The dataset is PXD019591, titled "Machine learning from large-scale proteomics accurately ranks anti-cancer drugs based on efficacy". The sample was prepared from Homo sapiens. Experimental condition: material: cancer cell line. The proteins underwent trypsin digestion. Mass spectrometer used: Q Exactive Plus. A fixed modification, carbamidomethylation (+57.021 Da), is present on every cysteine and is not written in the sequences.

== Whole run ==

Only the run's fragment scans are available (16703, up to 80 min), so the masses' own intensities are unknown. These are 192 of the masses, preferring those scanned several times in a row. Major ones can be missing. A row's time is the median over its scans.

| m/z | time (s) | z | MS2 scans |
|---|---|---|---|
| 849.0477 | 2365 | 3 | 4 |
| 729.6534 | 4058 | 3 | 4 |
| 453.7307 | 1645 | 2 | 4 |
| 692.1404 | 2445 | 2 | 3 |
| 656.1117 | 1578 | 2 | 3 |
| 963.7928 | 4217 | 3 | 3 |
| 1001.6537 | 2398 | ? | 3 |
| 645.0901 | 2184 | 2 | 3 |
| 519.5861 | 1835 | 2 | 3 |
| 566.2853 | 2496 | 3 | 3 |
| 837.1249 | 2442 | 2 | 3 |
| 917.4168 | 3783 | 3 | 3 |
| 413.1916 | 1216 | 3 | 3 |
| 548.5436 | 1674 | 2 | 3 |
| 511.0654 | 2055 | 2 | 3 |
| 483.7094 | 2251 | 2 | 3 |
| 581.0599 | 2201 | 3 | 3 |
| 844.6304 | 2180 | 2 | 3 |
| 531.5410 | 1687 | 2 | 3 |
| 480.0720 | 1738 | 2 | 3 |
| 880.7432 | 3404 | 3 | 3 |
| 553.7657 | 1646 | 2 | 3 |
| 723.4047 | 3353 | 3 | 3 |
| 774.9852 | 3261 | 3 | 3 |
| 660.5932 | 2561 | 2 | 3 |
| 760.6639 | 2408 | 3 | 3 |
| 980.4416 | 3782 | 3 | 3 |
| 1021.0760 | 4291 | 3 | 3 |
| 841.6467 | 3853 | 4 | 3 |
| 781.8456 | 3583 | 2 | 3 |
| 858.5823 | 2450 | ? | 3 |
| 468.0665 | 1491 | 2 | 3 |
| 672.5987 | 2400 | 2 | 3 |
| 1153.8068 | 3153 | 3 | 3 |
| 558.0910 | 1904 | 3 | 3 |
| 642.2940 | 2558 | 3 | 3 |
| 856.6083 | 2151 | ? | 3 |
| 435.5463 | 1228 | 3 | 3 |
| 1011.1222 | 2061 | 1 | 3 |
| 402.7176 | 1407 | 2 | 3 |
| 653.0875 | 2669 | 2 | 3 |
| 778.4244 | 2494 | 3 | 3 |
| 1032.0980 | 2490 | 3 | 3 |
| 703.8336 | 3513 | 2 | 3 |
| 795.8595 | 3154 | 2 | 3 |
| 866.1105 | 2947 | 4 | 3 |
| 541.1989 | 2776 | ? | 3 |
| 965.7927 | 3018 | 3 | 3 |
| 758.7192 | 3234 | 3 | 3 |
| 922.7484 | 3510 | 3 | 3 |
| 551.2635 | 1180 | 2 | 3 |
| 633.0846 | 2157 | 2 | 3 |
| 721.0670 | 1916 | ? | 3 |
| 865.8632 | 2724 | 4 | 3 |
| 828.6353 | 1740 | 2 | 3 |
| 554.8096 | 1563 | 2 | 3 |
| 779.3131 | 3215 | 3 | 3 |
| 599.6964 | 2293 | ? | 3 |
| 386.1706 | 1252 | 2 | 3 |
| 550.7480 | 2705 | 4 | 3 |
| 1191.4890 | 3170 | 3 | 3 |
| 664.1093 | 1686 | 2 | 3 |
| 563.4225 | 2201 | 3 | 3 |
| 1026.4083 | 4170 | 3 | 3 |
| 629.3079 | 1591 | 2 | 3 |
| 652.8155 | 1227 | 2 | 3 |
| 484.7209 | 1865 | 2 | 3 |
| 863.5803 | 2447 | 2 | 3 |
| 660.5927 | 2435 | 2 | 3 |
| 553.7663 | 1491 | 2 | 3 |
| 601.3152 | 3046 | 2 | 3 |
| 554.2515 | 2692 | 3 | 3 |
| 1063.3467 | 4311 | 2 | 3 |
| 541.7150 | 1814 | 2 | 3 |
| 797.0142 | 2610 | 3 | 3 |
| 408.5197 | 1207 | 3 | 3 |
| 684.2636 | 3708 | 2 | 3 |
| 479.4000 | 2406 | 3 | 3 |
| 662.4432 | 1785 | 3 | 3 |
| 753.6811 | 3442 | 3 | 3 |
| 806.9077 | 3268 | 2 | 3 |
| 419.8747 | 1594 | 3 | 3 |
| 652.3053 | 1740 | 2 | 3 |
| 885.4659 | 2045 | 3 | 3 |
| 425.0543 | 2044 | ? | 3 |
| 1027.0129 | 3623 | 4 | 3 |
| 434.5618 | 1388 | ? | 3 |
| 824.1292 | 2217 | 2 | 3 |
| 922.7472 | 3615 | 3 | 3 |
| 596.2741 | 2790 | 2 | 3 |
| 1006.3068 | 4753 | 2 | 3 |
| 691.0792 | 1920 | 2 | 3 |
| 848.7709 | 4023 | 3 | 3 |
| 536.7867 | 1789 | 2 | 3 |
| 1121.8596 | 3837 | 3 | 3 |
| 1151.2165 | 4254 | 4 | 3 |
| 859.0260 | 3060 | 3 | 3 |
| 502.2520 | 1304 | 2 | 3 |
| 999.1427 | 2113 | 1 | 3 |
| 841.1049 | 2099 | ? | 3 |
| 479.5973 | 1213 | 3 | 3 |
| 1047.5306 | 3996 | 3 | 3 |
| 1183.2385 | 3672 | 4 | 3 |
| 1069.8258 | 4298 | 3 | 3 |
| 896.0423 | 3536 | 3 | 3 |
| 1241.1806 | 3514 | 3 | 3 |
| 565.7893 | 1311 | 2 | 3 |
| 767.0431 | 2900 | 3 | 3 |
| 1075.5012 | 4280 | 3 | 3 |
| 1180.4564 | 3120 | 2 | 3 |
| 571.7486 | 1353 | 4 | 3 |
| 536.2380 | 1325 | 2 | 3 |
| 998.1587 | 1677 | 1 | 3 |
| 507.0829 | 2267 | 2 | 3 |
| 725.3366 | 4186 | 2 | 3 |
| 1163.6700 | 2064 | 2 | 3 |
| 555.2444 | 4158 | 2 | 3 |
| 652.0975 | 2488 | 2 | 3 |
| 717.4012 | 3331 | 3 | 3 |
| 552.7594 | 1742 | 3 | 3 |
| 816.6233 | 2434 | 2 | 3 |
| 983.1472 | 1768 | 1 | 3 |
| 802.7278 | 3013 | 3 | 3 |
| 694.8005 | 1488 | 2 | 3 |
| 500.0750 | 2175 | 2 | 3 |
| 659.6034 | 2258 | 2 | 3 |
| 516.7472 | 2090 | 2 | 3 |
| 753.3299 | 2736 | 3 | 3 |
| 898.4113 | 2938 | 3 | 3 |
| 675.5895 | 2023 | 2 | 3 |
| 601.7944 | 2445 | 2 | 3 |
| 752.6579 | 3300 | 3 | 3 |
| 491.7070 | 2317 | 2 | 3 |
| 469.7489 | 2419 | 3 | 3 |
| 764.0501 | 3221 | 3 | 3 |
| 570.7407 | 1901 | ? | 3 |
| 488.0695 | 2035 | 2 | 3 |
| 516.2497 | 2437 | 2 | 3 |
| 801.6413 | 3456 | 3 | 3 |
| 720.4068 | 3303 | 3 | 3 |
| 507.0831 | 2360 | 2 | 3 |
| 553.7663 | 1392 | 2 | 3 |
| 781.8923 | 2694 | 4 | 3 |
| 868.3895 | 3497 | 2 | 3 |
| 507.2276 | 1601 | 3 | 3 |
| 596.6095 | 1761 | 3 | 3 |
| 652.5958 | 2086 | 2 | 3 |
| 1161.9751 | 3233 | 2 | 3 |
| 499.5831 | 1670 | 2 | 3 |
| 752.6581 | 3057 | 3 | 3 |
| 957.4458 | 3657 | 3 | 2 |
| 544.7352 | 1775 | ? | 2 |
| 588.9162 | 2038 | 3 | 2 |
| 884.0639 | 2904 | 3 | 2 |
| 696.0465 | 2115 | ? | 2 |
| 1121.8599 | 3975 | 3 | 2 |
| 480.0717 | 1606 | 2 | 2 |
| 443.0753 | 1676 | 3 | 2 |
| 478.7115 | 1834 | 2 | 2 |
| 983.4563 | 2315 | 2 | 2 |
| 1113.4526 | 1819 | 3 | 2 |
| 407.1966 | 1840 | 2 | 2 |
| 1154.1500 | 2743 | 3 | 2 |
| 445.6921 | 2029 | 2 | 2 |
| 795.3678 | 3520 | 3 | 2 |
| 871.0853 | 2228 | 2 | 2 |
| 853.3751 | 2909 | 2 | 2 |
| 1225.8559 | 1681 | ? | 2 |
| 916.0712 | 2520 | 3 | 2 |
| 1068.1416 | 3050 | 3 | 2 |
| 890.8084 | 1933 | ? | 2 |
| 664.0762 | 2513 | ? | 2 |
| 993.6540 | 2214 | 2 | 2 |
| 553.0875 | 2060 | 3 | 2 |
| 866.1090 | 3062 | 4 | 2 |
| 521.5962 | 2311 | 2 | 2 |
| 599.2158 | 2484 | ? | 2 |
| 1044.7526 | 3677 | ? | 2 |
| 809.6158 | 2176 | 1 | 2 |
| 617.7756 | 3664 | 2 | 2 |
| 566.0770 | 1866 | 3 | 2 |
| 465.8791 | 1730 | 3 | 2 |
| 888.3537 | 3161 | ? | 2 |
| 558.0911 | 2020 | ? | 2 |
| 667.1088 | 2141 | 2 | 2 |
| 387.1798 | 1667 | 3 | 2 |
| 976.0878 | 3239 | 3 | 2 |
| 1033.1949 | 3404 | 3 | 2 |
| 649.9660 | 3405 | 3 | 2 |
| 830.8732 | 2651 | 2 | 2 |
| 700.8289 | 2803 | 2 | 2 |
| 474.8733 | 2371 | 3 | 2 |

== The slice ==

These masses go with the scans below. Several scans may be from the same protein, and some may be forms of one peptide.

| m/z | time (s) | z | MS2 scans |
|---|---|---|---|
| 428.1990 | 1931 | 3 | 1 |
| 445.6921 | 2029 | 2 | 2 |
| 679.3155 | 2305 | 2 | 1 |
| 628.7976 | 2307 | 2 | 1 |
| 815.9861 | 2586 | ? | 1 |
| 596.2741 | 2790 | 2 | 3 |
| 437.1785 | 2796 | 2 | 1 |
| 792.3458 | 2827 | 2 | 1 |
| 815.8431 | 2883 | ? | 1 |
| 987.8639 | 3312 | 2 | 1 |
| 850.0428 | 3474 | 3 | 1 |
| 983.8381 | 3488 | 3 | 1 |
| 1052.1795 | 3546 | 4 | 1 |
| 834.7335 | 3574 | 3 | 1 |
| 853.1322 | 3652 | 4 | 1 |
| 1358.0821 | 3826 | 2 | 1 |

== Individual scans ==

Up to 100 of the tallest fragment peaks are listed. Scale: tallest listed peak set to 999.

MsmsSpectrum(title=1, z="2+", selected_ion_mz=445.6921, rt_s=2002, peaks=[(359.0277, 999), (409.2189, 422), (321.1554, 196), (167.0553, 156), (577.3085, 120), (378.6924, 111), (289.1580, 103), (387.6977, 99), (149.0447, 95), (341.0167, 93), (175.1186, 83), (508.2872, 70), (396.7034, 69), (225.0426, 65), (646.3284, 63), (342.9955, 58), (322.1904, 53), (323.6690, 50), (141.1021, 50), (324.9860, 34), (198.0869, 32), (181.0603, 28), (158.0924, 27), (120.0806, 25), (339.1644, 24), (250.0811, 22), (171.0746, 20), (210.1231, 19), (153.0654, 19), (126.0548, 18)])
Hits:
* QSS(+79.97)VSFR - 90%
* QS(+79.97)SVSFR - 10%
From: Keratin, type II cytoskeletal 5 (KRT5, P13647) (or a close relative), a common contaminant
Peak identities for the first candidate:
m/z 175.1186: y1
m/z 322.1904: y2
m/z 409.2189: y3
m/z 508.2872: y4
m/z 158.0924: y1-17
m/z 577.3085: y5-98
m/z 289.1580: y5-98^2
m/z 198.0869: b2-18
m/z 396.7034: prec-98^2
m/z 120.0806: immonium F

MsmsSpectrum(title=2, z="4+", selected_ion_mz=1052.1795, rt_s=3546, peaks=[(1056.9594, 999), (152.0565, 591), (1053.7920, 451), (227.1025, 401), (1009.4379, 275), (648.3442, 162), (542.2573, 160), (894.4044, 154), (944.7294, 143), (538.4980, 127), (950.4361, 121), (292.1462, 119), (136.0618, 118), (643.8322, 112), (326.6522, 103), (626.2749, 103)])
Hits:
* S(+79.97)QSASVESIPEVLEECTS(+79.97)PADHSDSASVHDMDYVNPR - 10%
* SQS(+79.97)ASVESIPEVLEECTS(+79.97)PADHSDSASVHDMDYVNPR - 10%
* SQSAS(+79.97)VESIPEVLEECTS(+79.97)PADHSDSASVHDMDYVNPR - 10%
* SQSASVES(+79.97)IPEVLEECTS(+79.97)PADHSDSASVHDMDYVNPR - 5%
From: Isoform 2 of Golgi-specific brefeldin A-resistance guanine nucleotide exchange factor 1 (GBF1, Q92538-2) (or a close relative), if the peptide is right
Peak identities for the first candidate:
m/z 648.3442: y5
m/z 894.4044: y7
m/z 1009.4379: y8
m/z 1056.9594: y19^2
m/z 542.2573: b6-98
m/z 227.1025: int(PE)

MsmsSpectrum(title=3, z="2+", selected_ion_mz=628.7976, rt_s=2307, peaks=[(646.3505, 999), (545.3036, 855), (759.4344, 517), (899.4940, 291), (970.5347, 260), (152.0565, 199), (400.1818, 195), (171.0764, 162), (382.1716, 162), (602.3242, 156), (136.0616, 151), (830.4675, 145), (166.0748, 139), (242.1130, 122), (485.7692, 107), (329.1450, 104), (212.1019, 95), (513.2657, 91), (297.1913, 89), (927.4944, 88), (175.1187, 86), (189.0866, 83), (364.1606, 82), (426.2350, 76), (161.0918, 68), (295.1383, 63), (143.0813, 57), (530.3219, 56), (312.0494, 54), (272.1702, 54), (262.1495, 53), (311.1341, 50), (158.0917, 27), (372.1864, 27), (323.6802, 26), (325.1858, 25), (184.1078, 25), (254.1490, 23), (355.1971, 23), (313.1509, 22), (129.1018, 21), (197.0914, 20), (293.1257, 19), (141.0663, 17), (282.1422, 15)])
Hits:
* STAS(+79.97)AITPSVSR - 99%
From: Keratin, type II cytoskeletal 5 (KRT5, P13647) (or a close relative), a common contaminant
Peak identities:
m/z 175.1187: y1
m/z 262.1495: y2
m/z 545.3036: y5
m/z 646.3505: y6
m/z 323.6802: y6^2
m/z 759.4344: y7
m/z 830.4675: y8
m/z 189.0866: b2
m/z 158.0917: y1-17
m/z 899.4940: y9-98
m/z 970.5347: y10-98
m/z 485.7692: y10-98^2
m/z 171.0764: b2-18
m/z 242.1130: b3-18
m/z 329.1450: b4-98
m/z 400.1818: b5-98
m/z 513.2657: b6-98
m/z 161.0918: a2

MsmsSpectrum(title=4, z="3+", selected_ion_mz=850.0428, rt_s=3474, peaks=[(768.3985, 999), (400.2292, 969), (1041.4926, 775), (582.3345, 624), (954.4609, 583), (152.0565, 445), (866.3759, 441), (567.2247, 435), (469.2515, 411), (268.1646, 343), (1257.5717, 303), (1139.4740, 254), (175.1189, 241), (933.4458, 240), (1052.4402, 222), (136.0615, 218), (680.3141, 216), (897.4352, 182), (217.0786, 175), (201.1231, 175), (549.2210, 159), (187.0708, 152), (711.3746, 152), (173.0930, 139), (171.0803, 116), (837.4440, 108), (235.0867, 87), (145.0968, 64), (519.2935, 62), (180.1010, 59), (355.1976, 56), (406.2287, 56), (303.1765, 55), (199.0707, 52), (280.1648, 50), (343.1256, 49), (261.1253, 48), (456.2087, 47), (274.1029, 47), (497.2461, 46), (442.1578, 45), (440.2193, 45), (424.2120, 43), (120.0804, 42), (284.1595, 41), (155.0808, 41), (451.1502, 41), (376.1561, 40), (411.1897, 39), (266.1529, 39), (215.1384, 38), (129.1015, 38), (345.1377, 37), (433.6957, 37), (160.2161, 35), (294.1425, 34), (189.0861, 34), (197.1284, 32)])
Hits:
* ATLSSTSGLDLM(+15.99)SESGEGEIS(+79.97)PQR - 99%
From: LIM domain only protein 7 (LMO7, Q8WWI1)
Peak identities:
m/z 175.1189: y1
m/z 303.1765: y2
m/z 400.2292: y3
m/z 567.2247: y4
m/z 680.3141: y5
m/z 866.3759: y7
m/z 433.6957: y7^2
m/z 1052.4402: y9
m/z 1139.4740: y10
m/z 173.0930: b2
m/z 933.4458: b10
m/z 469.2515: y4-98
m/z 549.2210: y4-18
m/z 582.3345: y5-98
m/z 711.3746: y6-98
m/z 768.3985: y7-98
m/z 897.4352: y8-98
m/z 954.4609: y9-98
m/z 1041.4926: y10-98
m/z 1257.5717: y12-98
m/z 155.0808: b2-18
m/z 268.1646: b3-18
m/z 355.1976: b4-18
m/z 145.0968: a2
m/z 187.0708: int(GE)
m/z 189.0861: int(ST)
m/z 197.1284: int(TL-18)
m/z 201.1231: int(LS)
m/z 215.1384: int(TL)
m/z 261.1253: int(LM(+15.99))
m/z 274.1029: int(ESG)
m/z 376.1561: int(DLM(+15.99))
m/z 451.1502: int(M(+15.99)SES)

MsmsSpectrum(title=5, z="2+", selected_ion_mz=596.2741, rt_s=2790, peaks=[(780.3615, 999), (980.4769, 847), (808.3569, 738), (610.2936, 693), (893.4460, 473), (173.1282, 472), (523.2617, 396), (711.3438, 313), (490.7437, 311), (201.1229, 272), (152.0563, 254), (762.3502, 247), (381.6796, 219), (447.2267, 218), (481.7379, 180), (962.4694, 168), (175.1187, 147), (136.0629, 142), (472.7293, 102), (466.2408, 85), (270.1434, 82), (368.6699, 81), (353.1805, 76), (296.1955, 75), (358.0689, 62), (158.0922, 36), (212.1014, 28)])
Hits:
* ISIS(+79.97)TSGGSFR - 99%
From: Keratin, type II cytoskeletal 5 (KRT5, P13647) (or a close relative), a common contaminant
Peak identities:
m/z 175.1187: y1
m/z 466.2408: y4
m/z 523.2617: y5
m/z 610.2936: y6
m/z 711.3438: y7
m/z 201.1229: b2
m/z 158.0922: y1-17
m/z 780.3615: y8-98
m/z 893.4460: y9-98
m/z 447.2267: y9-98^2
m/z 980.4769: y10-98
m/z 490.7437: y10-98^2
m/z 296.1955: b3-18
m/z 173.1282: a2

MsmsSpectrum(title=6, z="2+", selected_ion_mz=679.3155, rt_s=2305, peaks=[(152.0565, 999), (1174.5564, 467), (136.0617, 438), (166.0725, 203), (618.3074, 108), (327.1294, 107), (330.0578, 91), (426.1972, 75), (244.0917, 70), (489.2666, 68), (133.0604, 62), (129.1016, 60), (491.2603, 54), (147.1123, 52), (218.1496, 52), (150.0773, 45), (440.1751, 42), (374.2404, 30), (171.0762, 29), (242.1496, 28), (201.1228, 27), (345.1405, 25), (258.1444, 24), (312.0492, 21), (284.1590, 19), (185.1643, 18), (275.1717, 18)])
Hits:
* LSTGT(+79.97)TVEDVQK - 30%
* LST(+79.97)GTTVEDVQK - 30%
* LSTGTT(+79.97)VEDVQK - 25%
From: Pleckstrin homology-like domain family B member 2 (PHLDB2, Q86SQ0)
Peak identities for the first candidate:
m/z 147.1123: y1
m/z 275.1717: y2
m/z 374.2404: y3
m/z 489.2666: y4
m/z 618.3074: y5
m/z 201.1228: b2
m/z 129.1016: y1-18
m/z 258.1444: y2-17
m/z 284.1590: b3-18

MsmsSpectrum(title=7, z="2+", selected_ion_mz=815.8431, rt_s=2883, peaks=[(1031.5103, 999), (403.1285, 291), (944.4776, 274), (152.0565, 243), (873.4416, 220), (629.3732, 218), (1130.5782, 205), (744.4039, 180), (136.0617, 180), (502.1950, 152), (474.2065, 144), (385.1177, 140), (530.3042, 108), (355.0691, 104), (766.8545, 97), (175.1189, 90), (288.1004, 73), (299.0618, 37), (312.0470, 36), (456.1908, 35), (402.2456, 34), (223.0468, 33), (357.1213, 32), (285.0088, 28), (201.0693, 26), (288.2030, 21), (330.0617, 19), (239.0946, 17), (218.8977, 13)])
Hits:
* S(+79.97)MSDVSAEDVQNLR - 60%
* SMS(+79.97)DVSAEDVQNLR - 40%
From: LIM domain only protein 7 (LMO7, Q8WWI1)
Peak identities for the first candidate:
m/z 175.1189: y1
m/z 288.2030: y2
m/z 402.2456: y3
m/z 530.3042: y4
m/z 629.3732: y5
m/z 744.4039: y6
m/z 873.4416: y7
m/z 944.4776: y8
m/z 1031.5103: y9
m/z 1130.5782: y10
m/z 201.0693: b2-98
m/z 288.1004: b3-98
m/z 403.1285: b4-98
m/z 502.1950: b5-98
m/z 766.8545: prec-98^2

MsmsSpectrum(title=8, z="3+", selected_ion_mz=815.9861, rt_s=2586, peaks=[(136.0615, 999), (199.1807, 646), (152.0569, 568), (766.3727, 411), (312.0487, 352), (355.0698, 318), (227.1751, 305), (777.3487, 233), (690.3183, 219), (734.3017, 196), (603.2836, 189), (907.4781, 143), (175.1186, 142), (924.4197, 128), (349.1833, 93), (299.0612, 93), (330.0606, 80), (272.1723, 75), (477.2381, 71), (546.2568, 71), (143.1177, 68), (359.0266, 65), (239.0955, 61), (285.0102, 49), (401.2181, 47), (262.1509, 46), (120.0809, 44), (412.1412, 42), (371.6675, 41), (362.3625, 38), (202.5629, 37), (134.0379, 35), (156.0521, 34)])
Hits: unidentified

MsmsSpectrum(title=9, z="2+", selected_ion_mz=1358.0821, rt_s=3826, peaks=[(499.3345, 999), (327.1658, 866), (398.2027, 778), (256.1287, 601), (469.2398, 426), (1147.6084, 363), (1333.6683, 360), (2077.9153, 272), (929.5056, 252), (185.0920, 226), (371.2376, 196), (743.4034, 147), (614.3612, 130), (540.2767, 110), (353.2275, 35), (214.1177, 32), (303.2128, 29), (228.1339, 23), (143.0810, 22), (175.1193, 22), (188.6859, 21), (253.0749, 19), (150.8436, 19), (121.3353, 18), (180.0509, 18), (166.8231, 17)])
Hits:
* (+42.01)-AAAAAAAGDS(+79.97)DSWDADAFSVEDPVRK - 50%
* (+42.01)-AAAAAAAGDSDS(+79.97)WDADAFSVEDPVRK - 45%
From: Eukaryotic translation initiation factor 3 subunit J (EIF3J, O75822)
Peak identities for the first candidate:
m/z 303.2128: y2
m/z 499.3345: y4
m/z 614.3612: y5
m/z 743.4034: y6
m/z 929.5056: y8
m/z 1147.6084: y10
m/z 1333.6683: y12
m/z 185.0920: b2
m/z 256.1287: b3
m/z 327.1658: b4
m/z 398.2027: b5
m/z 469.2398: b6
m/z 540.2767: b7
m/z 2077.9153: y19-98
m/z 228.1339: a3
m/z 143.0810: int(AA)
m/z 214.1177: int(AAA)
m/z 353.2275: int(PVR)

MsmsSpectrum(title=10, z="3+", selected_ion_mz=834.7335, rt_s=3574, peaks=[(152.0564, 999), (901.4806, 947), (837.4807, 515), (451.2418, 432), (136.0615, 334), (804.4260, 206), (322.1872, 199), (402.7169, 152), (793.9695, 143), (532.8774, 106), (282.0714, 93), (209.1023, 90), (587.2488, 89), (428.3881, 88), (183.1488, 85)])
Hits:
* AHLPLGQSNSCGS(+79.97)VLPPSLAAM(+15.99)AK - 25%
* AHLPLGQS(+79.97)NSCGSVLPPSLAAM(+15.99)AK - 20%
* AHLPLGQSNS(+79.97)CGSVLPPSLAAM(+15.99)AK - 15%
From: Pleckstrin homology-like domain family B member 2 (PHLDB2, Q86SQ0), if the peptide is right
Peak identities for the first candidate:
m/z 901.4806: y9
m/z 451.2418: y9^2
m/z 209.1023: b2
m/z 322.1872: b3
m/z 804.4260: b8
m/z 402.7169: b8^2
m/z 837.4807: y9-64

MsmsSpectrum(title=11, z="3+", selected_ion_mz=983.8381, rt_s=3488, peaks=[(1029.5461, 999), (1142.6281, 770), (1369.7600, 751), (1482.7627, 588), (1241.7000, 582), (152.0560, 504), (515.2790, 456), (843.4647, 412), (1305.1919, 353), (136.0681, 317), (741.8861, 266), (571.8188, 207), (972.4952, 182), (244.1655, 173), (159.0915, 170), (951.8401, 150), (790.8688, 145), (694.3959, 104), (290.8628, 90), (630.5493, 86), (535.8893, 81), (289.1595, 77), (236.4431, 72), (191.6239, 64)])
Hits:
* LIRPEYAWIVQPVSGAVYDRPGAS(+79.97)PK - 90%
From: Nuclear pore complex protein Nup160 (NUP160, Q12769)
Peak identities:
m/z 244.1655: y2
m/z 790.8688: y15^2
m/z 843.4647: b7
m/z 1029.5461: b8
m/z 515.2790: b8^2
m/z 1142.6281: b9
m/z 571.8188: b9^2
m/z 1241.7000: b10
m/z 1369.7600: b11
m/z 694.3959: y7-98
m/z 972.4952: y9-98
m/z 1482.7627: y15-98
m/z 741.8861: y15-98^2
m/z 159.0915: immonium W

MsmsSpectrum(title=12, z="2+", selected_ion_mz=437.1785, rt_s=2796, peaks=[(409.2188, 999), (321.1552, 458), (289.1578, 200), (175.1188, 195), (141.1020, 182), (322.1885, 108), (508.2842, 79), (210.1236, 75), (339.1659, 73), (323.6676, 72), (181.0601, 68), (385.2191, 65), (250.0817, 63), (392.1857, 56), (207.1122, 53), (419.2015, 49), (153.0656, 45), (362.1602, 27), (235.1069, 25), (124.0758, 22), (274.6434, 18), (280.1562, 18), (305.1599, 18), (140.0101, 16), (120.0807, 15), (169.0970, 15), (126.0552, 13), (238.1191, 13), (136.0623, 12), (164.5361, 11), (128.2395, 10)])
Relative to scan 1, this peptide measures about 17.03 Da lighter. The peaks in common include scan 1's y1, y2, y3 and y4.
Hits:
* (-17.03)-QS(+79.97)SVSFR - 55%
* (-17.03)-QSS(+79.97)VSFR - 45%
From: Keratin, type II cytoskeletal 5 (KRT5, P13647) (or a close relative), a common contaminant
Peak identities for the first candidate:
m/z 175.1188: y1
m/z 322.1885: y2
m/z 409.2188: y3
m/z 508.2842: y4
m/z 305.1599: y2-17
m/z 392.1857: y3-17
m/z 289.1578: y5-18^2
m/z 181.0601: b2-98
m/z 207.1122: int(SF-28)
m/z 235.1069: int(SF)
m/z 120.0807: immonium F

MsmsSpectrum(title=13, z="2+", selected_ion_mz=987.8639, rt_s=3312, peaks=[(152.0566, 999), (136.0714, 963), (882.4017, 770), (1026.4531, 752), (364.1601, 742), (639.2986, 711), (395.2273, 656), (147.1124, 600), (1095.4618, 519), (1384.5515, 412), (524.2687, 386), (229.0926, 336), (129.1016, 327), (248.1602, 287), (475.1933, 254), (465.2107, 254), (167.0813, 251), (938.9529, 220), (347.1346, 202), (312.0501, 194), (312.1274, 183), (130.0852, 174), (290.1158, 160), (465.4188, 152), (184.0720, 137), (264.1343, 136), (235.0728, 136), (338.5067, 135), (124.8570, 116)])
Hits: no peptide assigned

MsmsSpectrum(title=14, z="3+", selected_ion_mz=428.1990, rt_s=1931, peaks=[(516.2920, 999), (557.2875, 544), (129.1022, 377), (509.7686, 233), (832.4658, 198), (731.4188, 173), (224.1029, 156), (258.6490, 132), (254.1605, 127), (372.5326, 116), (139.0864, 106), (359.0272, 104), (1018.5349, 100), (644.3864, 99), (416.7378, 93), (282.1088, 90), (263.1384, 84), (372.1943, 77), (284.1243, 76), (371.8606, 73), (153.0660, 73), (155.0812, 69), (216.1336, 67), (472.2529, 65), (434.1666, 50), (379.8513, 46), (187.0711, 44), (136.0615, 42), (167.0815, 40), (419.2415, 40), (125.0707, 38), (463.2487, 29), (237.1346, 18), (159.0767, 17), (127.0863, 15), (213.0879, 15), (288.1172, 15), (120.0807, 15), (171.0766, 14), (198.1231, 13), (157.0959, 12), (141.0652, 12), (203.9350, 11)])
Hits:
* S(+79.97)PGETSKPRPF - 99%
From: NSFL1 cofactor p47 (NSFL1C, Q9UNZ2)
Peak identities:
m/z 263.1384: y2
m/z 419.2415: y3
m/z 516.2920: y4
m/z 258.6490: y4^2
m/z 644.3864: y5
m/z 731.4188: y6
m/z 832.4658: y7
m/z 416.7378: y7^2
m/z 1018.5349: y9
m/z 509.7686: y9^2
m/z 372.5326: y10^3
m/z 472.2529: y8-18^2
m/z 167.0815: b2-98
m/z 224.1029: b3-98
m/z 127.0863: int(PG-28)
m/z 155.0812: int(PG)
m/z 159.0767: int(GE-28)
m/z 187.0711: int(GE)
m/z 198.1231: int(SK-18)
m/z 216.1336: int(SK)
m/z 254.1605: int(PR)
m/z 284.1243: int(PGE)
m/z 288.1172: int(GET)
m/z 120.0807: immonium F

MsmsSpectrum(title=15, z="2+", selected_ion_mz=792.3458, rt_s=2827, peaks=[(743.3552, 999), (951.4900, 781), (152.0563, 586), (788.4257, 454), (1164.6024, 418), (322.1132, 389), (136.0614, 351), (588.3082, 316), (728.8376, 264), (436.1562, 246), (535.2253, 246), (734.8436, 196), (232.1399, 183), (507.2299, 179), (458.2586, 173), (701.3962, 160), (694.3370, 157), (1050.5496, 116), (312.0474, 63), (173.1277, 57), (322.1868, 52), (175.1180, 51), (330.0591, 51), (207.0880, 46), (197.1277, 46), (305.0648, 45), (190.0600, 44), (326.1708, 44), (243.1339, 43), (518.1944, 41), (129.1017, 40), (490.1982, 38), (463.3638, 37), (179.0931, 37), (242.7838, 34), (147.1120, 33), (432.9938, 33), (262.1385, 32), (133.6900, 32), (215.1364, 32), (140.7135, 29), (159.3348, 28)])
Hits:
* S(+79.97)HDNVYSLGGLEGR - 99%
From: Pleckstrin homology-like domain family B member 2 (PHLDB2, Q86SQ0)
Peak identities:
m/z 175.1180: y1
m/z 232.1399: y2
m/z 588.3082: y6
m/z 701.3962: y7
m/z 788.4257: y8
m/z 951.4900: y9
m/z 1050.5496: y10
m/z 1164.6024: y11
m/z 305.0648: b2
m/z 207.0880: b2-98
m/z 322.1132: b3-98
m/z 436.1562: b4-98
m/z 535.2253: b5-98
m/z 518.1944: b9-18^2
m/z 743.3552: prec-98^2
m/z 243.1339: int(LE)

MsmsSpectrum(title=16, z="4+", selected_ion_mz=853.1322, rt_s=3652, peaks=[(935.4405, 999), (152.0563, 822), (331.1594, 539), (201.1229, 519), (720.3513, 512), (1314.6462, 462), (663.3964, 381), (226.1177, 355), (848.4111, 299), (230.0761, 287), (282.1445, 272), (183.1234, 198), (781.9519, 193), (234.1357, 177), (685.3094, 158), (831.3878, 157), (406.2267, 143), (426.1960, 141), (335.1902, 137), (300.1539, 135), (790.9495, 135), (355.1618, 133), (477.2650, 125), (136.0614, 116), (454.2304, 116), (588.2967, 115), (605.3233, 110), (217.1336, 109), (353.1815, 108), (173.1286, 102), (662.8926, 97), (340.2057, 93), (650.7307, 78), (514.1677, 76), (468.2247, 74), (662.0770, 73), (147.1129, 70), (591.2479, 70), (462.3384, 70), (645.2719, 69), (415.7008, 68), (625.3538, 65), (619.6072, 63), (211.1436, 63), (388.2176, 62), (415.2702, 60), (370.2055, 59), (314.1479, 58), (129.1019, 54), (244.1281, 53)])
Hits:
* EVAATEEDVTRLPS(+79.97)PTS(+79.97)PFSSLSQDQAATSK - 40%
* EVAATEEDVTRLPSPTS(+79.97)PFS(+79.97)SLSQDQAATSK - 10%
* EVAATEEDVTRLPS(+79.97)PTSPFS(+79.97)SLSQDQAATSK - 5%
* EVAATEEDVTRLPSPT(+79.97)S(+79.97)PFSSLSQDQAATSK - 5%
From: LIM domain only protein 7 (LMO7, Q8WWI1), if the peptide is right
Peak identities for the first candidate:
m/z 147.1129: y1
m/z 335.1902: y3
m/z 406.2267: y4
m/z 477.2650: y5
m/z 605.3233: y6
m/z 720.3513: y7
m/z 848.4111: y8
m/z 935.4405: y9
m/z 468.2247: y9^2
m/z 300.1539: b3
m/z 1314.6462: b12
m/z 129.1019: y1-18
m/z 388.2176: y4-18
m/z 588.2967: y6-17
m/z 831.3878: y8-17
m/z 415.7008: y8-18^2
m/z 282.1445: b3-18
m/z 353.1815: b4-18
m/z 454.2304: b5-18
m/z 201.1229: a2
m/z 211.1436: int(LP)
m/z 226.1177: int(AAT-18)
m/z 244.1281: int(AAT)
m/z 331.1594: int(AATS)

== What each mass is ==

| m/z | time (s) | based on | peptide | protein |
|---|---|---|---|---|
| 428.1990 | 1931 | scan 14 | S(+79.97)PGETSKPRPF | NSFL1C |
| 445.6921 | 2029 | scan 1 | QSS(+79.97)VSFR (site uncertain) | KRT5 (or a close relative), a contaminant |
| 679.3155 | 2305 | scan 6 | LSTGT(+79.97)TVEDVQK (site uncertain) | PHLDB2 |
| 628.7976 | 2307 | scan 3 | STAS(+79.97)AITPSVSR | KRT5 (or a close relative), a contaminant |
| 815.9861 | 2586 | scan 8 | unknown | - |
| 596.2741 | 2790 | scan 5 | ISIS(+79.97)TSGGSFR | KRT5 (or a close relative), a contaminant |
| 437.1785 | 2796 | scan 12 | (-17.03)-QS(+79.97)SVSFR (site uncertain) | KRT5 (or a close relative), a contaminant |
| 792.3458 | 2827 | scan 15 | S(+79.97)HDNVYSLGGLEGR | PHLDB2 |
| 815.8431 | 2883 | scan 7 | S(+79.97)MSDVSAEDVQNLR (site uncertain) | LMO7 |
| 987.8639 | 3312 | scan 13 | unknown | - |
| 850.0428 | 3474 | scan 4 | ATLSSTSGLDLM(+15.99)SESGEGEIS(+79.97)PQR | LMO7 |
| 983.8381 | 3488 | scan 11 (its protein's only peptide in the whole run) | LIRPEYAWIVQPVSGAVYDRPGAS(+79.97)PK | NUP160 (rests on one peptide) |
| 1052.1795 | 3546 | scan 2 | S(+79.97)QSASVESIPEVLEECTS(+79.97)PADHSDSASVHDMDYVNPR (only a guess) | GBF1 (or a close relative), if the peptide is right |
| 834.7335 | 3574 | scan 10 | AHLPLGQSNSCGS(+79.97)VLPPSLAAM(+15.99)AK (only a guess) | PHLDB2, if the peptide is right |
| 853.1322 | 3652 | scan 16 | EVAATEEDVTRLPS(+79.97)PTS(+79.97)PFSSLSQDQAATSK (only a guess) | LMO7, if the peptide is right |
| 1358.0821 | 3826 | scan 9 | (+42.01)-AAAAAAAGDS(+79.97)DSWDADAFSVEDPVRK (site uncertain) | EIF3J |

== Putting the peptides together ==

- Scans 1, 3, 5 and 12: 3 peptides of Keratin, type II cytoskeletal 5 (KRT5, P13647), a common contaminant. These scans cover residues 4-10, 18-29 and 74-84 of its 590 residues.
- Scans 4 and 7: 2 peptides of LIM domain only protein 7 (LMO7, Q8WWI1). These scans cover residues 704-717 and 1006-1029 of its 1683 residues. Scan 16 may belong here too.
- Scans 6 and 15: 2 peptides of Pleckstrin homology-like domain family B member 2 (PHLDB2, Q86SQ0). These scans cover residues 157-170 and 467-478 of its 1253 residues. Scan 10 may belong here too.